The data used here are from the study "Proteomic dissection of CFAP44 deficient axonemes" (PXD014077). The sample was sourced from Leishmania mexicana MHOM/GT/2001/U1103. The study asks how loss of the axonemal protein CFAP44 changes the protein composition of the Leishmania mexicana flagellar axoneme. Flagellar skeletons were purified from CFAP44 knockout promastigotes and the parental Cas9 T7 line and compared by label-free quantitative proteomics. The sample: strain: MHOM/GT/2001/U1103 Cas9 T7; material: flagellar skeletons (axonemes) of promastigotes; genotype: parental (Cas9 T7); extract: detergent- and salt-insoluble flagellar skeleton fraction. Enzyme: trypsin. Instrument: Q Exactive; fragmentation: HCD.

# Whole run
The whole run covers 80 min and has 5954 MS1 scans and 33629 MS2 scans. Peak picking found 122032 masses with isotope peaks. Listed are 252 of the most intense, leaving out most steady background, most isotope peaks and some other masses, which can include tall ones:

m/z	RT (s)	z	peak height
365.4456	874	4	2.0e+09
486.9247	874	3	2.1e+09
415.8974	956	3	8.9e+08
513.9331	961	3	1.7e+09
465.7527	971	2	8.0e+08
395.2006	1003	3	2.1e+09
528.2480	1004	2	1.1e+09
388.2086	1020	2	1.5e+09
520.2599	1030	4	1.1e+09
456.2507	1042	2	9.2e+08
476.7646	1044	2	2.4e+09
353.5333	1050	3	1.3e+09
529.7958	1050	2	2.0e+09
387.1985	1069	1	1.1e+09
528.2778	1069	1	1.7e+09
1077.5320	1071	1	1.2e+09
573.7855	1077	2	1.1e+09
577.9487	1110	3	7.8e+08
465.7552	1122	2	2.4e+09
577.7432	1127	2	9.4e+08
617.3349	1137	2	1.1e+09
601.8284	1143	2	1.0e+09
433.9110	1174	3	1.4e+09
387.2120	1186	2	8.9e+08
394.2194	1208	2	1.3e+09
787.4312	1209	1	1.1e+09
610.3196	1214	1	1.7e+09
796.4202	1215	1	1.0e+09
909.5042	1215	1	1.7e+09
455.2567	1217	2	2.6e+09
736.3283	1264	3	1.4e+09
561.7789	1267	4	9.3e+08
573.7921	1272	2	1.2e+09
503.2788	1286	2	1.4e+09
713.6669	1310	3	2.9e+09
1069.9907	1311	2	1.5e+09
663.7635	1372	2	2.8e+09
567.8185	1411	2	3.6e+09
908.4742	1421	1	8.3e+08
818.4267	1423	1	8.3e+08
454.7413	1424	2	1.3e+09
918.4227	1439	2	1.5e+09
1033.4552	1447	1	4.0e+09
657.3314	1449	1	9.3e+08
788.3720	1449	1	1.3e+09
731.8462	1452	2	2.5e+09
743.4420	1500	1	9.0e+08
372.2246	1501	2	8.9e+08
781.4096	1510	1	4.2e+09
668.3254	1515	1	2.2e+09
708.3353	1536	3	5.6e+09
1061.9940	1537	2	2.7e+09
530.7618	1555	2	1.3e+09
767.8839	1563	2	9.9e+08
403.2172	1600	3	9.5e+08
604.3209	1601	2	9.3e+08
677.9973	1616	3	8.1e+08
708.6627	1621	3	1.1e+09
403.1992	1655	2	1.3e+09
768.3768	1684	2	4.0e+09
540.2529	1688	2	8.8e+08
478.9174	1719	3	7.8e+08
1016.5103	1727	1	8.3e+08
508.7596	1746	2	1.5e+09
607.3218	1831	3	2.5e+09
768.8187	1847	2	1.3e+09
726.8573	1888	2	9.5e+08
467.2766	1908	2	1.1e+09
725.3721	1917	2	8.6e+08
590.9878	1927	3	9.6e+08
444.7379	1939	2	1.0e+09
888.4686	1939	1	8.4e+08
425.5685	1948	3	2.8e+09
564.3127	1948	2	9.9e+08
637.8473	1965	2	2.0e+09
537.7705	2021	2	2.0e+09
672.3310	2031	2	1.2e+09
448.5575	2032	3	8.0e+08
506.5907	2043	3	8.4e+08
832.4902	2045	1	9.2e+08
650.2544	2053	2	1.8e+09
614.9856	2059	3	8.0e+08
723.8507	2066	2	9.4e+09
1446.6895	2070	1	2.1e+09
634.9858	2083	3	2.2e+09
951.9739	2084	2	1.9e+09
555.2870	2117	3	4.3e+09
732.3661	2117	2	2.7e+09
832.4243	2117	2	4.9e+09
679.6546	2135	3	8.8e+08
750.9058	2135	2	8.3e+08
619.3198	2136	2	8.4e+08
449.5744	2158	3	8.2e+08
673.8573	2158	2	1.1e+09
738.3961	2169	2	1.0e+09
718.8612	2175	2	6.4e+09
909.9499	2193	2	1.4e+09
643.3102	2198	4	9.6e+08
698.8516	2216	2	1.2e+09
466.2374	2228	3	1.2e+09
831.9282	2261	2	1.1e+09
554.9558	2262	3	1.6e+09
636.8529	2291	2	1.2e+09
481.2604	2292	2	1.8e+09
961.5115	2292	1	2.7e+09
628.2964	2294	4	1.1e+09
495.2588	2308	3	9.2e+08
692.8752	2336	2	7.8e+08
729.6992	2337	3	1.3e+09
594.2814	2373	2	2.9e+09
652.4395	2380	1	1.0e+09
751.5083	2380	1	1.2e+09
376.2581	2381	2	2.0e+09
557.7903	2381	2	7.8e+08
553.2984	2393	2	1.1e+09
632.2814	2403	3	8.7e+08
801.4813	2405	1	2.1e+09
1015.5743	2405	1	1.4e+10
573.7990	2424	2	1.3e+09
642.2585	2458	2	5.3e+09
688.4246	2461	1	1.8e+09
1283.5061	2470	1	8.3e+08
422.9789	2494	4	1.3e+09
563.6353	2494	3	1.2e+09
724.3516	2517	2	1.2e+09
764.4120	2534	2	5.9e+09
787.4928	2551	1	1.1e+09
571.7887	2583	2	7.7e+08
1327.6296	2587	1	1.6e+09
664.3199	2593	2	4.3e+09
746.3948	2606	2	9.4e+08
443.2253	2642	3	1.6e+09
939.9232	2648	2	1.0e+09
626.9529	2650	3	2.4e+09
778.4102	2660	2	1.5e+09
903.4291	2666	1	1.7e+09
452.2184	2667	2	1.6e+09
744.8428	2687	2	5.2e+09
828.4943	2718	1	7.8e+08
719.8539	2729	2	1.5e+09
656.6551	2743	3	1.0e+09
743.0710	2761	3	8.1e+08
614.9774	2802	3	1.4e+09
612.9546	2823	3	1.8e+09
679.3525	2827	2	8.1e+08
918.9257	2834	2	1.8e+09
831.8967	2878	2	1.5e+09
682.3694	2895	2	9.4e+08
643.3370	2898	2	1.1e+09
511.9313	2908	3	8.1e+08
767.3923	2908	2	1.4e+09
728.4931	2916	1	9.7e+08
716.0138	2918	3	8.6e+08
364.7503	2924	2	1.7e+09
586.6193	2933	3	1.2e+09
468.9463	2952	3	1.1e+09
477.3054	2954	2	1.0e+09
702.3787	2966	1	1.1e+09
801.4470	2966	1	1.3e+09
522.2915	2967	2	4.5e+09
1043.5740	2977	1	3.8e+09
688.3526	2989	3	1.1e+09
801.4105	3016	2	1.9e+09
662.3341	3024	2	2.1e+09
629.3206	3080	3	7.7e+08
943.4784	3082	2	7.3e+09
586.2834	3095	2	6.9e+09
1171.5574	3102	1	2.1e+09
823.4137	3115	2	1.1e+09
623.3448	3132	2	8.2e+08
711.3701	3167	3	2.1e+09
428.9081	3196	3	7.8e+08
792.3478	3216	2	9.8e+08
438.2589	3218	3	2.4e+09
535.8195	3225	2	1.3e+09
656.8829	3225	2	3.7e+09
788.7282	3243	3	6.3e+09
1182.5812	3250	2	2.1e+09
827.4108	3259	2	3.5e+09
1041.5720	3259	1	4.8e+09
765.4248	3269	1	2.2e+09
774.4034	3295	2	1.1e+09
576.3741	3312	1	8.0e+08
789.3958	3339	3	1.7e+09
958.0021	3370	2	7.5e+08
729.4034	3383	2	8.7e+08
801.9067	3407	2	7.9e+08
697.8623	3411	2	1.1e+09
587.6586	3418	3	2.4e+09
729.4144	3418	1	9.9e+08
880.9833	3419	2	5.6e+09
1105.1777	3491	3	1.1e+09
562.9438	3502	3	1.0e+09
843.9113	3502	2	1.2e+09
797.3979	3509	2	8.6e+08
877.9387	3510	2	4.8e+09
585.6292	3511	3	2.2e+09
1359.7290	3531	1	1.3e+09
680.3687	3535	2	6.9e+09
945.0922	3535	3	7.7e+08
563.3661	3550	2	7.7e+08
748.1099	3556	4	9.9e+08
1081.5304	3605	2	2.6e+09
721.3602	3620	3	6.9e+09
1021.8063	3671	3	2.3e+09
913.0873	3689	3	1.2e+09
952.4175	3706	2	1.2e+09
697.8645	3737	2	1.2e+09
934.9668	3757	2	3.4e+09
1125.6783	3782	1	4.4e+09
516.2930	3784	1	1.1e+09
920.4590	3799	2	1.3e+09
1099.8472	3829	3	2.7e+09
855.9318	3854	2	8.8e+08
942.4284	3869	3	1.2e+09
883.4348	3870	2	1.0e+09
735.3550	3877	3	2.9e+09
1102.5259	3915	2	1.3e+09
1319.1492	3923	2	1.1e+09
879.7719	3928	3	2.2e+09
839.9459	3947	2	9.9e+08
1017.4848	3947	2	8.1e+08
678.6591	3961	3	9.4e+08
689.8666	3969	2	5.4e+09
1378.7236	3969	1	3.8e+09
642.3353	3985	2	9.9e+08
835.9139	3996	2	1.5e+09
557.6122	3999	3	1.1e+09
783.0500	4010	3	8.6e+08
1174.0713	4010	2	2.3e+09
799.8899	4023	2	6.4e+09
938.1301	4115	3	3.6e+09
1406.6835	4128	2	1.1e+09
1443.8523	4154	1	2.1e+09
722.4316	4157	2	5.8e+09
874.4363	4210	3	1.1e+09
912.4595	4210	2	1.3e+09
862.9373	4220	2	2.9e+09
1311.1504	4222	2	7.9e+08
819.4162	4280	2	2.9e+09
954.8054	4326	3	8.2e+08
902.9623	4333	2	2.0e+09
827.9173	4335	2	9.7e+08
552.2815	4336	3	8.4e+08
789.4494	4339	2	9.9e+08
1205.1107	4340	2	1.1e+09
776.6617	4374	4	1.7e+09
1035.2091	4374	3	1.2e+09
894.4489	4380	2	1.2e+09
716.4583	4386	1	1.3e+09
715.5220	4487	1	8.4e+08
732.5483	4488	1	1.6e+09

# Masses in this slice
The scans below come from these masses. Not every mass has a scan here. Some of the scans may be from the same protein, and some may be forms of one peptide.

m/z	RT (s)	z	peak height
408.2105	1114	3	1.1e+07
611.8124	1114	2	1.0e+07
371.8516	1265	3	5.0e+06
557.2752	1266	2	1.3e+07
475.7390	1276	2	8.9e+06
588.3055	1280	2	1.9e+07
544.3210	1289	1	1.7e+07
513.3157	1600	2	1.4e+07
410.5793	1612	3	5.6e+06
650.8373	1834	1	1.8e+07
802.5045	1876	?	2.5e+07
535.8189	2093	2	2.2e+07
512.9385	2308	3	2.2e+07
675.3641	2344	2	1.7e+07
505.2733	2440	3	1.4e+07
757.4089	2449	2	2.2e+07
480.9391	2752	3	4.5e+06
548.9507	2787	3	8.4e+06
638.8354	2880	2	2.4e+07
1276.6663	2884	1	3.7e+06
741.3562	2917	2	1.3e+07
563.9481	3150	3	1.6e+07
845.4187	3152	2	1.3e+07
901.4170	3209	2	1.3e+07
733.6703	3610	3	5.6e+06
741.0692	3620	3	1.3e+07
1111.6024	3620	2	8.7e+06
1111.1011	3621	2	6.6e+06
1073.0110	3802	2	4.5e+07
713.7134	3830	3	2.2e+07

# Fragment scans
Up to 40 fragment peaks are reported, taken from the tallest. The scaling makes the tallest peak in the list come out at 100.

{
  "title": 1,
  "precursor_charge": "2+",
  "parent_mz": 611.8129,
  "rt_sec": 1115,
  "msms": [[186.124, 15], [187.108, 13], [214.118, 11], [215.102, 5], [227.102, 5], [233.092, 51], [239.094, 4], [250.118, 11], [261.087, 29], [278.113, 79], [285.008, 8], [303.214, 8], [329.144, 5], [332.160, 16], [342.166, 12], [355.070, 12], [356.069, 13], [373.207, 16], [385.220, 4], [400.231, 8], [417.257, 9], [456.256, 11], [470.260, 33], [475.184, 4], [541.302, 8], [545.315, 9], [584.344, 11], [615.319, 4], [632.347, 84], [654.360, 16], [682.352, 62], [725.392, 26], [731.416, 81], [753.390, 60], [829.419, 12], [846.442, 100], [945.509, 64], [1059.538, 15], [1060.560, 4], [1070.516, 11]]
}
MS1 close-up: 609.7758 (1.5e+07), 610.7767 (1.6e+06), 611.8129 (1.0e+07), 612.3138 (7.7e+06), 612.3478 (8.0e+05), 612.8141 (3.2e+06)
Suggested sequence: YNVDVSQNKR
Probability correct: 0.99
From: Heat shock protein (LMXM_18_1370, E9ARS1)
Ion assignments:
- 186.124: internal NV-CO
- 187.108: internal VS
- 214.118: internal NV
- 215.102: internal VD
- 250.118: a(2)
- 261.087: b(2)-NH3
- 278.113: b(2)
- 303.214: y(2)
- 329.144: internal NVD
- 400.231: y(3)-NH3
- 417.257: y(3)
- 475.184: b(4)-NH3
- 545.315: y(4)
- 615.319: y(5)-NH3
- 632.347: y(5)
- 731.416: y(6)
- 829.419: y(7)-NH3
- 846.442: y(7)
- 945.509: y(8)
Apparently also in the isolation window: RVEAPEAPPEK, charge 2, m/z 611.83; its peaks: y(3) 373.207, b(3) 385.220, b(4) 456.256, y(4) 470.260, y(5) 541.302, b(6) 682.352, b(7) 753.390

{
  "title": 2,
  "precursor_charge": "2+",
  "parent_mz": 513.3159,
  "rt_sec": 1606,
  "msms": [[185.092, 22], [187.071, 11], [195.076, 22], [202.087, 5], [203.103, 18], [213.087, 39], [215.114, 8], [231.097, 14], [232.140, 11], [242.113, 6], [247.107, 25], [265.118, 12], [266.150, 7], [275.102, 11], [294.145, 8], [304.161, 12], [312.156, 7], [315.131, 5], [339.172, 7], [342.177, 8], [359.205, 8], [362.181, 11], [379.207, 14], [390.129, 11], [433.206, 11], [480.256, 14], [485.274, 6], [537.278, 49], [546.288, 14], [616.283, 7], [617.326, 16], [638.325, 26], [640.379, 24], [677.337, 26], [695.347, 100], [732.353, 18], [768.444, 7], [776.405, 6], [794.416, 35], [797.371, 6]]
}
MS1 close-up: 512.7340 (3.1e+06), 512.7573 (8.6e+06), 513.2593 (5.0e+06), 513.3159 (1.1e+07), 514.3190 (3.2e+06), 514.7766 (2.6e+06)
Suggested sequence: unknown

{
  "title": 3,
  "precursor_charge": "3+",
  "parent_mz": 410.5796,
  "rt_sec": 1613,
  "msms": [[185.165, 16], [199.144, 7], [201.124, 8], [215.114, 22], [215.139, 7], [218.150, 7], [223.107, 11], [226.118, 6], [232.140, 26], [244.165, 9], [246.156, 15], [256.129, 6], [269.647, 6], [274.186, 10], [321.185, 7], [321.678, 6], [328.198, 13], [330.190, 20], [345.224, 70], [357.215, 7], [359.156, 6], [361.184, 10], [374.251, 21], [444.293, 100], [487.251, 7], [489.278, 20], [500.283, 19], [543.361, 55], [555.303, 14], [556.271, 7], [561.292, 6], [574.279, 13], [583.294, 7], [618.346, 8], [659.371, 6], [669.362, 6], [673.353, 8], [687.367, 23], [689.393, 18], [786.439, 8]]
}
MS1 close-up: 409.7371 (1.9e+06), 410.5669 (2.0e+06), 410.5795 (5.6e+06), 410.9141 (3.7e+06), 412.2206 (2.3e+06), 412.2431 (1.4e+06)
Suggested sequence: KKDDSIVVIGR
Probability correct: 0.99
From: Eukaryotic translation initiation factor 5B (LMXM_32_2740, E9B4B4)
Ion assignments:
- 199.144: internal VV
- 201.124: internal SI
- 215.114: y(2)-NH3
- 232.140: y(2)
- 328.198: y(3)-NH3
- 345.224: y(3)
- 359.156: internal KDD
- 444.293: y(4)
- 487.251: b(4)
- 543.361: y(5)
- 556.271: b(5)-H2O
- 574.279: b(5)
- 659.371: a(6)
- 669.362: b(6)-H2O
- 687.367: b(6)
- 786.439: b(7)

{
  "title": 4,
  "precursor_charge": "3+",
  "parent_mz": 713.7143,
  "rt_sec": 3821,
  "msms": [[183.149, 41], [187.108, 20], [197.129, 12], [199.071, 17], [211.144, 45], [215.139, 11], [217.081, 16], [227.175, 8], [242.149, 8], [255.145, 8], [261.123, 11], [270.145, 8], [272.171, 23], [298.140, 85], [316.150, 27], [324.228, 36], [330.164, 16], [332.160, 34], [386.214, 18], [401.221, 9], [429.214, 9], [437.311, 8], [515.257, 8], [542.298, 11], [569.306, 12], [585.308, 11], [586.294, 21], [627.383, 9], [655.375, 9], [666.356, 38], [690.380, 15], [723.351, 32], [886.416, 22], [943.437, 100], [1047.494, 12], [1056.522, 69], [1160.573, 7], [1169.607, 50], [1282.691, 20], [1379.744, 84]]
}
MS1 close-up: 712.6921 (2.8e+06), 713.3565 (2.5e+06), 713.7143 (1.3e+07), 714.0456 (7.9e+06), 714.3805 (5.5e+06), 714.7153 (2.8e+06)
Suggested sequence: VSELPAYPILLGYHAENPR
Probability correct: 0.99
From: Heat shock protein (LMXM_18_1370, E9ARS1)
Ion assignments:
- 183.149: internal LP-CO
- 187.108: b(2)
- 199.071: internal SE-H2O
- 211.144: internal LP
- 217.081: internal SE
- 227.175: internal IL
- 255.145: y(2)-NH3
- 261.123: internal YP
- 272.171: y(2)
- 298.140: b(3)-H2O
- 316.150: b(3)
- 324.228: internal PIL
- 330.164: internal SEL
- 332.160: internal PAY
- 386.214: y(3)
- 429.214: internal PAYP
- 437.311: internal PILL
- 515.257: y(4)
- 542.298: internal PAYPI
- 585.308: y(10)(2+)
- 586.294: y(5)
- 690.380: y(12)(2+)
- 723.351: y(6)
- 886.416: y(7)
- 943.437: y(8)
- 1056.522: y(9)
- 1169.607: y(10)
- 1282.691: y(11)
- 1379.744: y(12)

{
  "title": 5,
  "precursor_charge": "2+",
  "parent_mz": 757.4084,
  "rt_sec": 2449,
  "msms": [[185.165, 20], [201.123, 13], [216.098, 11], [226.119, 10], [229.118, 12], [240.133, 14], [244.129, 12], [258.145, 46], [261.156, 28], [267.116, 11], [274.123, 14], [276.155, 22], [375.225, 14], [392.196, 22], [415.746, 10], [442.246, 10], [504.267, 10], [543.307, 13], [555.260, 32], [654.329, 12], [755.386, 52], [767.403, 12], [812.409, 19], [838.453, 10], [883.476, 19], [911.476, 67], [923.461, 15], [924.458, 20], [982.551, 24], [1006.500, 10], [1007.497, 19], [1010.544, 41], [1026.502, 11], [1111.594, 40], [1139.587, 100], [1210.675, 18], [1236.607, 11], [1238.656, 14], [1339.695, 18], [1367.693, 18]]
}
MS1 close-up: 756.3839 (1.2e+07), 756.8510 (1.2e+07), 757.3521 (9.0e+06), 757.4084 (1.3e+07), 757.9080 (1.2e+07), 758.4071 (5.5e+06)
Suggested sequence: IC[Carbamidomethyl]IRPDGVVEVEK
Probability correct: 0.99
From: Heat shock protein (LMXM_18_1370, E9ARS1)
Ion assignments:
- 201.123: internal VE-CO
- 229.118: internal VE
- 258.145: y(2)-H2O
- 274.123: b(2)
- 276.155: y(2)
- 375.225: y(3)
- 504.267: y(4)
- 543.307: b(4)
- 755.386: b(6)
- 812.409: b(7)
- 883.476: a(8)
- 911.476: b(8)
- 982.551: a(9)
- 1010.544: b(9)
- 1111.594: a(10)
- 1139.587: b(10)
- 1238.656: b(11)
- 1339.695: a(12)
- 1367.693: b(12)
Apparently also in the isolation window: GSENTDAALVYMNK, charge 2, m/z 756.85; its peaks: y(2) 261.156, y(3) 392.196, y(4) 555.260, y(5) 654.329, y(7) 838.453

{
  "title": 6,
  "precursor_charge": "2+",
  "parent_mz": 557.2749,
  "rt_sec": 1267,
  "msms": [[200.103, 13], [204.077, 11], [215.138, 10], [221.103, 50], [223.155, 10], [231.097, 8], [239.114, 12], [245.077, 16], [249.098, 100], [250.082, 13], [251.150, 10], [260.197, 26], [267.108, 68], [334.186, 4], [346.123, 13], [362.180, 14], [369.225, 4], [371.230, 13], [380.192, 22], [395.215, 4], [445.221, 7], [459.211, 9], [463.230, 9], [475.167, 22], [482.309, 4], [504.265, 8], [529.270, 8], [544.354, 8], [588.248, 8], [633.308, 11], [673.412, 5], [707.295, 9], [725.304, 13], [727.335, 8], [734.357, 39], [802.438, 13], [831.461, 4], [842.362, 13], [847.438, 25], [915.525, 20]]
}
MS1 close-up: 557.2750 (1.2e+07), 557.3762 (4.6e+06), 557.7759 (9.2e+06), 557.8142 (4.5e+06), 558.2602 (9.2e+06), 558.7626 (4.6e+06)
Suggested sequence: EHITEDELK
Probability correct: 0.99
From: Heat shock protein (LMXM_18_1370, E9ARS1)
Ion assignments:
- 215.138: internal IT
- 223.155: internal HI-CO
- 231.097: internal TE
- 239.114: a(2)
- 245.077: internal ED
- 249.098: b(2)-H2O
- 251.150: internal HI
- 260.197: y(2)
- 267.108: b(2)
- 346.123: internal TED
- 362.180: b(3)-H2O
- 371.230: y(3)-H2O
- 380.192: b(3)
- 459.211: internal ITED
- 463.230: b(4)-H2O
- 475.167: internal TEDE
- 504.265: y(4)
- 633.308: y(5)
- 707.295: b(6)-H2O
- 725.304: b(6)
- 734.357: y(6)
- 847.438: y(7)

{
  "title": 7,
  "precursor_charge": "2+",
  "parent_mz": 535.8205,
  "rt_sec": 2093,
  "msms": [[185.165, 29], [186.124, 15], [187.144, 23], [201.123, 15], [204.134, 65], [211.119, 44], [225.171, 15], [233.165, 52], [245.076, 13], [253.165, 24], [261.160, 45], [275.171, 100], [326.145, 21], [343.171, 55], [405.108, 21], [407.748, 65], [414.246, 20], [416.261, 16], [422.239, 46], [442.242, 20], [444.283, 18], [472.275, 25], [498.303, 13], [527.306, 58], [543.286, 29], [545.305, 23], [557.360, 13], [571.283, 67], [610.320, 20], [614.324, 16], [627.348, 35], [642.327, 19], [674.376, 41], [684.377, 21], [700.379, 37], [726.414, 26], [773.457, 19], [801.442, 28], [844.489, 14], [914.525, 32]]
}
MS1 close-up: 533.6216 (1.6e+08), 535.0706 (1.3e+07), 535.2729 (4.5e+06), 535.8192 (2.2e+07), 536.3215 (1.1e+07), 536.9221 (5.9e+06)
Suggested sequence: RLVEEVLGR
Probability correct: 0.99
From: Heat shock protein (LMXM_18_1370, E9ARS1)
Ion assignments:
- 253.165: b(2)-NH3
- 498.303: b(4)
- 527.306: precursor-NH3(2+)
- 610.320: b(5)-NH3
- 627.348: b(5)
- 684.377: y(6)-H2O
- 726.414: b(6)
- 801.442: y(7)
- 914.525: y(8)

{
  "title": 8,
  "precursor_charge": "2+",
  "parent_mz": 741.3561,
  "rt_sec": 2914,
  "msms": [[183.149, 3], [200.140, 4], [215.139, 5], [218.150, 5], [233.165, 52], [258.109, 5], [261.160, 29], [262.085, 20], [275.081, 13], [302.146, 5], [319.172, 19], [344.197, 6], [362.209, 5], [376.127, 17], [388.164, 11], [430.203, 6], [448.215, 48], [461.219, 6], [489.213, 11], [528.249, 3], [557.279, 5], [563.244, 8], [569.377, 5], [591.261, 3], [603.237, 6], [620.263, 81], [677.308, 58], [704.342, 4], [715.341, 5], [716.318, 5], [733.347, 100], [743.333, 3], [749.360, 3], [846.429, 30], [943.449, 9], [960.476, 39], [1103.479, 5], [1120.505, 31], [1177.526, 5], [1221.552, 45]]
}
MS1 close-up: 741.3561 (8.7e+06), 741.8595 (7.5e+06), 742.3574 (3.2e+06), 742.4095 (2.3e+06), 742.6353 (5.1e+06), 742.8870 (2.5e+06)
Suggested sequence: FLTC[Carbamidomethyl]NIIGDESGR
Probability correct: 0.99
From: Heat shock protein (LMXM_18_1370, E9ARS1)
Ion assignments:
- 215.139: internal LT
- 233.165: a(2)
- 261.160: b(2)
- 262.085: internal TC[Carbamidomethyl]
- 275.081: internal C[Carbamidomethyl]N
- 302.146: y(3)-NH3
- 319.172: y(3)
- 344.197: b(3)-H2O
- 362.209: b(3)
- 376.127: internal TC[Carbamidomethyl]N
- 388.164: internal C[Carbamidomethyl]NI
- 430.203: y(4)-H2O
- 448.215: y(4)
- 489.213: internal LTC[Carbamidomethyl]N
- 563.244: y(5)
- 603.237: y(6)-NH3
- 620.263: y(6)
- 715.341: y(7)-H2O
- 716.318: y(7)-NH3
- 733.347: y(7)
- 749.360: b(6)
- 846.429: y(8)
- 943.449: y(9)-NH3
- 960.476: y(9)
- 1103.479: y(10)-NH3
- 1120.505: y(10)
- 1221.552: y(11)

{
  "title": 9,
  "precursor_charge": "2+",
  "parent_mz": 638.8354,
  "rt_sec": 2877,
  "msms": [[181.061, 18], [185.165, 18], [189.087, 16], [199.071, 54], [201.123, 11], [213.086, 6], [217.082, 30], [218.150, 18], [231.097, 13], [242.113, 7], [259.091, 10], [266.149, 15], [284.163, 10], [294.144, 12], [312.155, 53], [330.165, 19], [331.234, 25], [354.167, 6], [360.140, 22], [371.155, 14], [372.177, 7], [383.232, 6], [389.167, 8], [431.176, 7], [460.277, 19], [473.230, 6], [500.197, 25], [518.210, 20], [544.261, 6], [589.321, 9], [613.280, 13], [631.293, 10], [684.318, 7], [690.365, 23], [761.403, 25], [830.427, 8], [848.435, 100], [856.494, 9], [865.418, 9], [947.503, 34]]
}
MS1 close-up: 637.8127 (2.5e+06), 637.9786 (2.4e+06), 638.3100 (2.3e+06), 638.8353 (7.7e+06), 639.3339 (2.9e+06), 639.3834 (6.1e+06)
Suggested sequence: ESLVSATEELAK
Probability correct: 0.99
From: Eukaryotic translation initiation factor 5B (LMXM_32_2740, E9B4B4)
Ion assignments:
- 189.087: a(2)
- 199.071: b(2)-H2O
- 201.123: y(2)-NH3
- 213.086: internal TE-H2O
- 217.082: b(2)
- 218.150: y(2)
- 231.097: internal TE
- 259.091: internal EE
- 312.155: b(3)-H2O
- 330.165: b(3)
- 331.234: y(3)
- 354.167: internal EEL-H2O
- 360.140: internal TEE
- 372.177: internal EEL
- 389.167: internal SATE
- 431.176: internal ATEE
- 460.277: y(4)
- 589.321: y(5)
- 690.365: y(6)
- 761.403: y(7)
- 830.427: y(8)-H2O
- 848.435: y(8)
- 947.503: y(9)

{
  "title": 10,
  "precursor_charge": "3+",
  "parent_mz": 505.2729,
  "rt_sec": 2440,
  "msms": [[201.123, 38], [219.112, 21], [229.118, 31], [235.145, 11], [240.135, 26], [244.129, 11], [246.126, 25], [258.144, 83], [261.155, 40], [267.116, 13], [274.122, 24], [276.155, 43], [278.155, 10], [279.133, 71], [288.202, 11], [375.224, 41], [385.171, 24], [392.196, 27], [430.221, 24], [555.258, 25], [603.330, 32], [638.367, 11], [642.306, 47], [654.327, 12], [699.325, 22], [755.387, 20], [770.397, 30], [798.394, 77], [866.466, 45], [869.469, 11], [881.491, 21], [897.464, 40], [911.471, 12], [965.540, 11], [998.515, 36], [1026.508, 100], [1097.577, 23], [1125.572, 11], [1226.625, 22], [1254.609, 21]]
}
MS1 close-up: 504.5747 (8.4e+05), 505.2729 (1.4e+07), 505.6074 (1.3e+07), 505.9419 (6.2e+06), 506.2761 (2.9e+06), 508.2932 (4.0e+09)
Same neutral mass as scan 5, at another charge and at about the same time. The peaks in common include that scan's b(2), b(6), b(8), y(2) and y(3).
Suggested sequence: IC[Carbamidomethyl]IRPDGVVEVEK
Probability correct: 0.90
From: Heat shock protein (LMXM_18_1370, E9ARS1)
Ion assignments:
- 246.126: a(2)
- 258.144: y(2)-H2O
- 274.122: b(2)
- 276.155: y(2)
- 375.224: y(3)
- 430.221: internal C[Carbamidomethyl]IR
- 603.330: y(5)
- 755.387: b(6)
- 911.471: b(8)

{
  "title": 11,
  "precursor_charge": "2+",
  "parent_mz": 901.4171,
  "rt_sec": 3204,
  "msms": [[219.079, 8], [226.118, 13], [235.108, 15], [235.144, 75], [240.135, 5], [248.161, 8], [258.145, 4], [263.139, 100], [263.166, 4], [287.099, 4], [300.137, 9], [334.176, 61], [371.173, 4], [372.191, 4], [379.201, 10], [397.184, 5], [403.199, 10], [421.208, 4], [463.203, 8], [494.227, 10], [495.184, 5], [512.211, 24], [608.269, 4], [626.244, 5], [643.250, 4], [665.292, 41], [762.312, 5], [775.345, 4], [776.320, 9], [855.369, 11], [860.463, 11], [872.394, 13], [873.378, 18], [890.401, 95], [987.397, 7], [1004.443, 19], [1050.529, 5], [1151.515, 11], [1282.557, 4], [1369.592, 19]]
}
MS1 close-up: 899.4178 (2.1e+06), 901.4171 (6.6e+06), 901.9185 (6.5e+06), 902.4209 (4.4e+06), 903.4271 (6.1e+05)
Suggested sequence: no reliable match

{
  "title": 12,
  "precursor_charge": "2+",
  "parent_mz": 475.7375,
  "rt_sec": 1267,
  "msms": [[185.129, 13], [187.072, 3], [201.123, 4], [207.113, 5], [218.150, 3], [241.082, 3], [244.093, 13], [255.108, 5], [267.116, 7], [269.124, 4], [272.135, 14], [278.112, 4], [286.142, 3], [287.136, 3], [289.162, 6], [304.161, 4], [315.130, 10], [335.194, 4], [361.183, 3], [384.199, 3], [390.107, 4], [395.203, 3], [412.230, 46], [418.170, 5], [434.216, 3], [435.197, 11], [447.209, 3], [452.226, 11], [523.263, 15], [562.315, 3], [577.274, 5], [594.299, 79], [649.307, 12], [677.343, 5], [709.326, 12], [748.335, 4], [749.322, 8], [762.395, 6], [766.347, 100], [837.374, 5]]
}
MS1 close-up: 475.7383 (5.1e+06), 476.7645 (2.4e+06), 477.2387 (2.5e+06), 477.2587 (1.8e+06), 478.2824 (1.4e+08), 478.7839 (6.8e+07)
Suggested sequence: AIGDAAYNR
Probability correct: 0.99
From: Heat shock protein (LMXM_18_1370, E9ARS1)
Ion assignments:
- 185.129: b(2)
- 187.072: internal DA
- 244.093: internal GDA
- 272.135: y(2)-NH3
- 278.112: internal YN
- 286.142: internal IGD
- 289.162: y(2)
- 315.130: internal GDAA
- 434.216: y(3)-H2O
- 435.197: y(3)-NH3
- 452.226: y(3)
- 523.263: y(4)
- 577.274: y(5)-NH3
- 594.299: y(5)
- 709.326: y(6)
- 748.335: y(7)-H2O
- 749.322: y(7)-NH3
- 766.347: y(7)

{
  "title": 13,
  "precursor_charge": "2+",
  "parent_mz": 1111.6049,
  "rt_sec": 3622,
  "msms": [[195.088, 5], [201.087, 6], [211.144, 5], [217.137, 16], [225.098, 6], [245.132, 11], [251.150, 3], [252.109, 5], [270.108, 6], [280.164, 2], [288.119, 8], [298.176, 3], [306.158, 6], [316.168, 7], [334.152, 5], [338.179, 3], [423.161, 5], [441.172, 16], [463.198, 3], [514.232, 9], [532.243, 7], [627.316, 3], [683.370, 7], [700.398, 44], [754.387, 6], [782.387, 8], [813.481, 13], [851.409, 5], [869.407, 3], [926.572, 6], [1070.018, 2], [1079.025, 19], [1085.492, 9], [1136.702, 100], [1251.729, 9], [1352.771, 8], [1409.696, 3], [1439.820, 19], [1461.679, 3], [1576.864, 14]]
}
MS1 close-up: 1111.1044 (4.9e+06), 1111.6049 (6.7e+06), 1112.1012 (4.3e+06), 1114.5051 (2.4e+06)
Suggested sequence: MIAESIHSTDPIIIPVTVER at M+1
Probability correct: 0.99
From: Eukaryotic translation initiation factor 5B (LMXM_32_2740, E9B4B4)
Ion assignments:
- 201.087: internal AE
- 211.144: internal PI
- 217.137: a(2)
- 225.098: internal HS
- 245.132: b(2)
- 251.150: internal IH
- 270.108: internal AES-H2O
- 280.164: internal PVT-H2O
- 288.119: internal AES
- 298.176: internal PVT
- 316.168: b(3)
- 338.179: internal SIH
- 441.172: internal HSTD
- 514.232: b(5)-H2O
- 532.243: b(5)
- 627.316: b(6)-H2O
- 683.370: y(6)-NH3
- 700.398: y(6)
- 754.387: a(7)
- 782.387: b(7)
- 813.481: y(7)
- 851.409: b(8)-H2O
- 926.572: y(8)
- 1085.492: b(10)
- 1136.702: y(10)
- 1251.729: y(11)
- 1352.771: y(12)
- 1439.820: y(13)
- 1576.864: y(14)

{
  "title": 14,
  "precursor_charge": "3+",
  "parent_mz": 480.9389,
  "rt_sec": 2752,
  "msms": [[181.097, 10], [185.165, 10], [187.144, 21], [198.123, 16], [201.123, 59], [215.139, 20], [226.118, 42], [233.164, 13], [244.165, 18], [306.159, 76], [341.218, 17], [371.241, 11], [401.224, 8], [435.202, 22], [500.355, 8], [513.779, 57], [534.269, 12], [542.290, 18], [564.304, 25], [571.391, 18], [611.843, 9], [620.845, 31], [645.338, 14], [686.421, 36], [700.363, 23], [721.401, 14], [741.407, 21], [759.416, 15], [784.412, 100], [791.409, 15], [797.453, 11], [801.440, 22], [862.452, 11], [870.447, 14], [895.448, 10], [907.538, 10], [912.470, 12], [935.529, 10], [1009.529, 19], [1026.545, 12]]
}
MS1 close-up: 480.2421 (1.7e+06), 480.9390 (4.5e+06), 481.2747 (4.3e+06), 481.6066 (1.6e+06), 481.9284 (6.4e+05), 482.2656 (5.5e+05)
Suggested sequence: SLLTPQPLREMR
Probability correct: 0.99
From: Eukaryotic translation initiation factor 5B (LMXM_32_2740, E9B4B4)
Ion assignments:
- 187.144: internal LT-CO
- 198.123: internal PQ-CO
- 201.123: b(2)
- 215.139: internal LT
- 226.118: internal PQ
- 306.159: y(2)
- 401.224: y(6)(2+)
- 435.202: y(3)
- 513.779: y(8)(2+)
- 564.304: y(9)(2+)
- 611.843: y(10)-H2O(2+)
- 620.845: y(10)(2+)
- 721.401: internal PQPLRE
- 784.412: y(6)-NH3
- 801.440: y(6)
- 912.470: y(7)-NH3
- 1009.529: y(8)-NH3
- 1026.545: y(8)

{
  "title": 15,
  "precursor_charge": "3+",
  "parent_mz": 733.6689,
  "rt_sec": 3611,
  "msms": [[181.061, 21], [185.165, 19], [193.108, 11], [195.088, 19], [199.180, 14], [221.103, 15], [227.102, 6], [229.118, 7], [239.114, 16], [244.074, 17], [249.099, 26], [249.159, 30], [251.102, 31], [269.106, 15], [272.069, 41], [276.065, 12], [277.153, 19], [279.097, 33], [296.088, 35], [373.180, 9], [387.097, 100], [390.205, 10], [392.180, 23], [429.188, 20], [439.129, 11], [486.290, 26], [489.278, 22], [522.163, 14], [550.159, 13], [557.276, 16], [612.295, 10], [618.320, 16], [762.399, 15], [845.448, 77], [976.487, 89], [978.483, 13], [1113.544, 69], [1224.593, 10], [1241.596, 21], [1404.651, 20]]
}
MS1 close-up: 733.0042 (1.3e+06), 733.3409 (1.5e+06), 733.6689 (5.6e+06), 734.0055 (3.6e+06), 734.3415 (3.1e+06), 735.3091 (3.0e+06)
Suggested sequence: EC[Carbamidomethyl]DYLLYQHMLNEVQSR at M+1
Probability correct: 0.98
From: Heat shock protein (LMXM_18_1370, E9ARS1)
Ion assignments:
- 229.118: internal EV
- 249.159: internal YL-CO
- 251.102: internal DY-CO
- 269.106: internal HM
- 272.069: b(2)-H2O
- 276.065: internal C[Carbamidomethyl]D
- 277.153: internal YL
- 279.097: internal DY
- 373.180: y(3)-NH3
- 387.097: b(3)-H2O
- 390.205: y(3)
- 392.180: internal DYL
- 429.188: internal YQH
- 439.129: internal C[Carbamidomethyl]DY
- 489.278: y(4)
- 550.159: b(4)-H2O
- 557.276: y(9)(2+)
- 612.295: y(10)-H2O(2+)
- 618.320: y(5)
- 845.448: y(7)
- 976.487: y(8)
- 1113.544: y(9)
- 1241.596: y(10)

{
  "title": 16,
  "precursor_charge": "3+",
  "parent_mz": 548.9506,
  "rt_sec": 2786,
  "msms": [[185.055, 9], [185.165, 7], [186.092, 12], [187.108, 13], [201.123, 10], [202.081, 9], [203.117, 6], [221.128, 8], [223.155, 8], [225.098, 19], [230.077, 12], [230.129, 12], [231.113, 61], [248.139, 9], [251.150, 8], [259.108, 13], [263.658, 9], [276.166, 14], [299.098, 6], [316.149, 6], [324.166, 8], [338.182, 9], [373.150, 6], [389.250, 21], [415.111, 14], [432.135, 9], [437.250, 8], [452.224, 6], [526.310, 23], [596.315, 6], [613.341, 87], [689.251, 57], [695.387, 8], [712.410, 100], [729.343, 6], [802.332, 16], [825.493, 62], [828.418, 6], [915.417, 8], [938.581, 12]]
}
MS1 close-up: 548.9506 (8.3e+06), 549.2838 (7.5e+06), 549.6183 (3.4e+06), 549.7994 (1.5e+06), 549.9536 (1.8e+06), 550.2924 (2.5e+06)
Suggested sequence: QFDNSDIIVSHITR
Probability correct: 0.99
From: Eukaryotic translation initiation factor 5B (LMXM_32_2740, E9B4B4)
Ion assignments:
- 187.108: internal VS
- 202.081: internal NS
- 223.155: internal HI-CO
- 225.098: internal SH
- 230.077: internal DN
- 248.139: a(2)
- 251.150: internal HI
- 259.108: b(2)-NH3
- 263.658: y(4)(2+)
- 276.166: y(2)
- 316.149: internal SDI
- 324.166: internal VSH
- 338.182: internal SHI
- 373.150: b(3)-H2O
- 389.250: y(3)
- 432.135: internal DNSD
- 437.250: internal IVSH
- 526.310: y(4)
- 596.315: y(5)-NH3
- 613.341: y(5)
- 689.251: b(6)-H2O
- 695.387: y(6)-NH3
- 712.410: y(6)
- 802.332: b(7)-H2O
- 825.493: y(7)
- 915.417: b(8)-H2O
- 938.581: y(8)

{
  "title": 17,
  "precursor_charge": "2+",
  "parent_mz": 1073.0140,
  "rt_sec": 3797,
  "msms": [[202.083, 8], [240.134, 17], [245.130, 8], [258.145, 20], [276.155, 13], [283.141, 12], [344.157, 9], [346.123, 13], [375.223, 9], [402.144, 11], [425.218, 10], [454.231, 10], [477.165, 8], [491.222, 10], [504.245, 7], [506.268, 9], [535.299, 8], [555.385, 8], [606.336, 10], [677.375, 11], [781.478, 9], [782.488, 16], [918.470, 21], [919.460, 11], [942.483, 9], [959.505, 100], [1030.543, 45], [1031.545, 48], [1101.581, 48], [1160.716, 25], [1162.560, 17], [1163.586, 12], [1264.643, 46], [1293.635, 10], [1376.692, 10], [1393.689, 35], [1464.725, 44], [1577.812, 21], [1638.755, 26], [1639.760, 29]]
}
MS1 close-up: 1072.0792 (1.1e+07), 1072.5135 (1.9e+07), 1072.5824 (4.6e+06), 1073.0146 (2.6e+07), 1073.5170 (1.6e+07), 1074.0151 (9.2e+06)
Suggested sequence: FSSGGMLAEYAAPNAAANFVR at M+1
Probability correct: 0.99
From: Heat shock protein (LMXM_18_1370, E9ARS1)
Ion assignments:
- 202.083: internal SGG
- 240.134: internal AAP
- 245.130: internal ML
- 283.141: internal APN
- 425.218: internal PNAAA
- 535.299: y(4)
- 606.336: y(5)
- 677.375: y(6)
- 942.483: y(9)-NH3
- 959.505: y(9)
- 1030.543: y(10)
- 1031.545: y(10) iso1
- 1101.581: y(11)
- 1264.643: y(12)
- 1393.689: y(13)
- 1464.725: y(14)
- 1577.812: y(15)

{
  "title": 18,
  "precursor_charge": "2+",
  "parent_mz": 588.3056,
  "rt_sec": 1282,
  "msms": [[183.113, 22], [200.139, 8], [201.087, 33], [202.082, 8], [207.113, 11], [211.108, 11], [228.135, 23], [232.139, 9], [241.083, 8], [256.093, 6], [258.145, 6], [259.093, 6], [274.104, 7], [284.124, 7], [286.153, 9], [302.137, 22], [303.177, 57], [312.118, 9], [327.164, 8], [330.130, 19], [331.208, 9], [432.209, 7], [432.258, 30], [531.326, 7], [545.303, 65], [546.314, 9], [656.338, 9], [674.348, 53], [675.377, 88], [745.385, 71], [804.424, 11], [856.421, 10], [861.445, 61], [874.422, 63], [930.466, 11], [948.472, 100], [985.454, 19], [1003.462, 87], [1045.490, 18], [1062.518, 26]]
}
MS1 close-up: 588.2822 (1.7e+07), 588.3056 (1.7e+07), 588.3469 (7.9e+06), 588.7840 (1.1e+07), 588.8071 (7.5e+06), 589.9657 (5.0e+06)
Suggested sequence: INSGESGVTVGR
Probability correct: 0.99
From: Eukaryotic translation initiation factor 5B (LMXM_32_2740, E9B4B4)
Ion assignments:
- 200.139: a(2)
- 211.108: b(2)-NH3
- 228.135: b(2)
- 232.139: y(2)
- 256.093: internal SGE-H2O
- 258.145: internal GVT
- 274.104: internal SGE
- 331.208: y(3)
- 432.258: y(4)
- 531.326: y(5)
- 675.377: y(7)
- 804.424: y(8)
- 861.445: y(9)
- 930.466: y(10)-H2O
- 948.472: y(10)
- 1045.490: y(11)-NH3
- 1062.518: y(11)

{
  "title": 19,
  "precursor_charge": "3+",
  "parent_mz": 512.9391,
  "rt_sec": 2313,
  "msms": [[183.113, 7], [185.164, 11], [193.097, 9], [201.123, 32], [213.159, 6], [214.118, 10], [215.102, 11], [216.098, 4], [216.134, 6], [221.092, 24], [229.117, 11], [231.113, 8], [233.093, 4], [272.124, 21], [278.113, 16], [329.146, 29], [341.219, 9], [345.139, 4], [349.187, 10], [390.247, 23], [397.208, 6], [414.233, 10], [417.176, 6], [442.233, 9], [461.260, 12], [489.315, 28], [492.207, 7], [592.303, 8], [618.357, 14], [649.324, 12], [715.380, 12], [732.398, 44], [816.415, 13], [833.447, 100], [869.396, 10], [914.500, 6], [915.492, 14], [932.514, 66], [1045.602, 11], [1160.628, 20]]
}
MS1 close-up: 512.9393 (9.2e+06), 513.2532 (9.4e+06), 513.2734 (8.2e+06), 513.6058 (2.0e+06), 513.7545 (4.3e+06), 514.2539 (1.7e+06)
Suggested sequence: YGGVDIVTNEVSKR
Probability correct: 0.99
From: Heat shock protein (LMXM_18_1370, E9ARS1)
Ion assignments:
- 183.113: internal VT-H2O
- 185.164: internal IV-CO
- 193.097: a(2)
- 201.123: internal VT
- 213.159: internal IV
- 214.118: internal GGV
- 215.102: internal VD
- 216.098: internal TN
- 216.134: internal SK
- 221.092: b(2)
- 229.117: internal DI
- 272.124: internal GVD
- 278.113: b(3)
- 329.146: internal GGVD
- 345.139: internal TNE
- 390.247: y(3)
- 489.315: y(4)
- 492.207: b(5)
- 618.357: y(5)
- 732.398: y(6)
- 816.415: y(7)-NH3
- 833.447: y(7)
- 914.500: y(8)-H2O
- 915.492: y(8)-NH3
- 932.514: y(8)
- 1045.602: y(9)
- 1160.628: y(10)

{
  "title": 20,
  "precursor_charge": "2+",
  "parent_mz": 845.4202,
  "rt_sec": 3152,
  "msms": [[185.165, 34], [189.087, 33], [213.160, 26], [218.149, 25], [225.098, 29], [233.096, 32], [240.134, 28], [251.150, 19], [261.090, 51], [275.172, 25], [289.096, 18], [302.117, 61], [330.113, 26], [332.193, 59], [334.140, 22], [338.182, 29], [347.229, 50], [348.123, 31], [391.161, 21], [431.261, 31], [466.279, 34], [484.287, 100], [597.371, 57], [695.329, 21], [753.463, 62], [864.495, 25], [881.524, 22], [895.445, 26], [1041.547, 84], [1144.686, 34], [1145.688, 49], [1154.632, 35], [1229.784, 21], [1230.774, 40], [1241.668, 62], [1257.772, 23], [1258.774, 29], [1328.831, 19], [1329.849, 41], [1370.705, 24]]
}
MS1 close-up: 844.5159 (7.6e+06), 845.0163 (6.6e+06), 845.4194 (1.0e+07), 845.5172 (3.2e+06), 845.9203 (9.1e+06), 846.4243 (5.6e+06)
Suggested sequence: STMESLC[Carbamidomethyl]QGVLHSIK
Probability correct: 0.99
From: Heat shock protein (LMXM_18_1370, E9ARS1)
Ion assignments:
- 189.087: b(2)
- 225.098: internal HS
- 233.096: internal TM
- 251.150: internal LH
- 261.090: internal ME
- 289.096: internal C[Carbamidomethyl]Q
- 302.117: b(3)-H2O
- 330.113: internal MES-H2O
- 338.182: internal LHS
- 347.229: y(3)
- 348.123: internal MES
- 466.279: y(4)-H2O
- 484.287: y(4)
- 597.371: y(5)
- 753.463: y(7)
- 864.495: y(8)-NH3
- 881.524: y(8)
- 1041.547: y(9)
- 1154.632: y(10)
- 1241.668: y(11)
- 1370.705: y(12)
Apparently also in the isolation window: VLNSPPRPLVAIVGGAK, charge 2, m/z 844.52; its peaks: b(2) 213.160, y(2) 218.149, y(3) 275.172, y(4) 332.193, y(5) 431.261, b(11) 1144.686, b(12) 1257.772

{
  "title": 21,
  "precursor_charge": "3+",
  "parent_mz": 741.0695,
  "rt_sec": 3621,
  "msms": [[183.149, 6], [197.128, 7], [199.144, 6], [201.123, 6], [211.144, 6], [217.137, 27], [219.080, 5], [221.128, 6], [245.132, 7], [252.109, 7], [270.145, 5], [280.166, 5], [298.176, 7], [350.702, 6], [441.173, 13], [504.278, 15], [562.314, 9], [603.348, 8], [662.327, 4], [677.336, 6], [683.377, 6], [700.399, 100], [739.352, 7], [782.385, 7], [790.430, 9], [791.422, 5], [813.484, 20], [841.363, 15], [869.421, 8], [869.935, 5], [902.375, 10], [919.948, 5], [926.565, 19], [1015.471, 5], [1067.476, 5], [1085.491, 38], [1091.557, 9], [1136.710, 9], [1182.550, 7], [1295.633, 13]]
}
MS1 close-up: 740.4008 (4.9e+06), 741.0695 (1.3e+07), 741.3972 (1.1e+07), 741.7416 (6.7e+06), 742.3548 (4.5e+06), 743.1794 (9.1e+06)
Suggested sequence: MIAESIHSTDPIIIPVTVER
Probability correct: 0.99
From: Eukaryotic translation initiation factor 5B (LMXM_32_2740, E9B4B4)
Ion assignments:
- 183.149: internal PI-CO
- 197.128: internal PV
- 201.123: internal SI
- 211.144: internal PI
- 217.137: a(2)
- 245.132: b(2)
- 280.166: internal PVT-H2O
- 298.176: internal PVT
- 350.702: y(6)(2+)
- 441.173: internal HSTD
- 504.278: y(4)
- 603.348: y(5)
- 683.377: y(6)-NH3
- 700.399: y(6)
- 782.385: b(7)
- 813.484: y(7)
- 869.421: b(8)
- 926.565: y(8)
- 1067.476: b(10)-H2O
- 1085.491: b(10)
- 1136.710: y(10)
- 1182.550: b(11)
- 1295.633: b(12)

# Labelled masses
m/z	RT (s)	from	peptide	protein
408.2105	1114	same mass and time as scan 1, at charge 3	YNVDVSQNKR	Heat shock protein (E9ARS1)
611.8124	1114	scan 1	YNVDVSQNKR	Heat shock protein (E9ARS1)
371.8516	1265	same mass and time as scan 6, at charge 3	EHITEDELK	Heat shock protein (E9ARS1)
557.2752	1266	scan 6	EHITEDELK	Heat shock protein (E9ARS1)
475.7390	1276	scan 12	AIGDAAYNR	Heat shock protein (E9ARS1)
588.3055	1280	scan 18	INSGESGVTVGR	Eukaryotic translation initiation factor 5B (E9B4B4)
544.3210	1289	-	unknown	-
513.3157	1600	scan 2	unknown	-
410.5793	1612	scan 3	KKDDSIVVIGR	Eukaryotic translation initiation factor 5B (E9B4B4)
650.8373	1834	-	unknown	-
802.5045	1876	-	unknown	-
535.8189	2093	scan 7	RLVEEVLGR	Heat shock protein (E9ARS1)
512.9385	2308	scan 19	YGGVDIVTNEVSKR	Heat shock protein (E9ARS1)
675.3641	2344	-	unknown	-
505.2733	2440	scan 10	IC[Carbamidomethyl]IRPDGVVEVEK	Heat shock protein (E9ARS1)
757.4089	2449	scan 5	IC[Carbamidomethyl]IRPDGVVEVEK	Heat shock protein (E9ARS1)
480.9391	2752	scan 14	SLLTPQPLREMR	Eukaryotic translation initiation factor 5B (E9B4B4)
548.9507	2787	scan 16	QFDNSDIIVSHITR	Eukaryotic translation initiation factor 5B (E9B4B4)
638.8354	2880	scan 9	ESLVSATEELAK	Eukaryotic translation initiation factor 5B (E9B4B4)
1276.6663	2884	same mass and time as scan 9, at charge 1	ESLVSATEELAK	Eukaryotic translation initiation factor 5B (E9B4B4)
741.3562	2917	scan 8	FLTC[Carbamidomethyl]NIIGDESGR	Heat shock protein (E9ARS1)
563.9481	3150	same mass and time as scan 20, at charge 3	STMESLC[Carbamidomethyl]QGVLHSIK	Heat shock protein (E9ARS1)
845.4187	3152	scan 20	STMESLC[Carbamidomethyl]QGVLHSIK	Heat shock protein (E9ARS1)
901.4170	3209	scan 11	unknown	-
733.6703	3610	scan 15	EC[Carbamidomethyl]DYLLYQHMLNEVQSR at M+1	Heat shock protein (E9ARS1)
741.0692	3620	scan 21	MIAESIHSTDPIIIPVTVER	Eukaryotic translation initiation factor 5B (E9B4B4)
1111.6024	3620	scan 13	MIAESIHSTDPIIIPVTVER at M+1	Eukaryotic translation initiation factor 5B (E9B4B4)
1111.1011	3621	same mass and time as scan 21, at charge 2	MIAESIHSTDPIIIPVTVER	Eukaryotic translation initiation factor 5B (E9B4B4)
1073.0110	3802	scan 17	FSSGGMLAEYAAPNAAANFVR at M+1	Heat shock protein (E9ARS1)
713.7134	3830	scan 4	VSELPAYPILLGYHAENPR	Heat shock protein (E9ARS1)

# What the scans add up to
- Scans 1, 4, 5, 6, 7, 8, 10, 12, 15, 17, 19 and 20: 11 peptides of Heat shock protein (LMXM_18_1370, E9ARS1). These scans cover residues 20-33, 86-98, 242-268, 310-324, 358-366, 400-418, 502-514, 621-641, 671-679 and 712-720 of its 823 residues.
- Scans 3, 9, 13, 14, 16, 18 and 21: 6 peptides of Eukaryotic translation initiation factor 5B (LMXM_32_2740, E9B4B4). These scans cover residues 273-284, 500-511, 693-712, 726-736 and 760-785 of its 818 residues.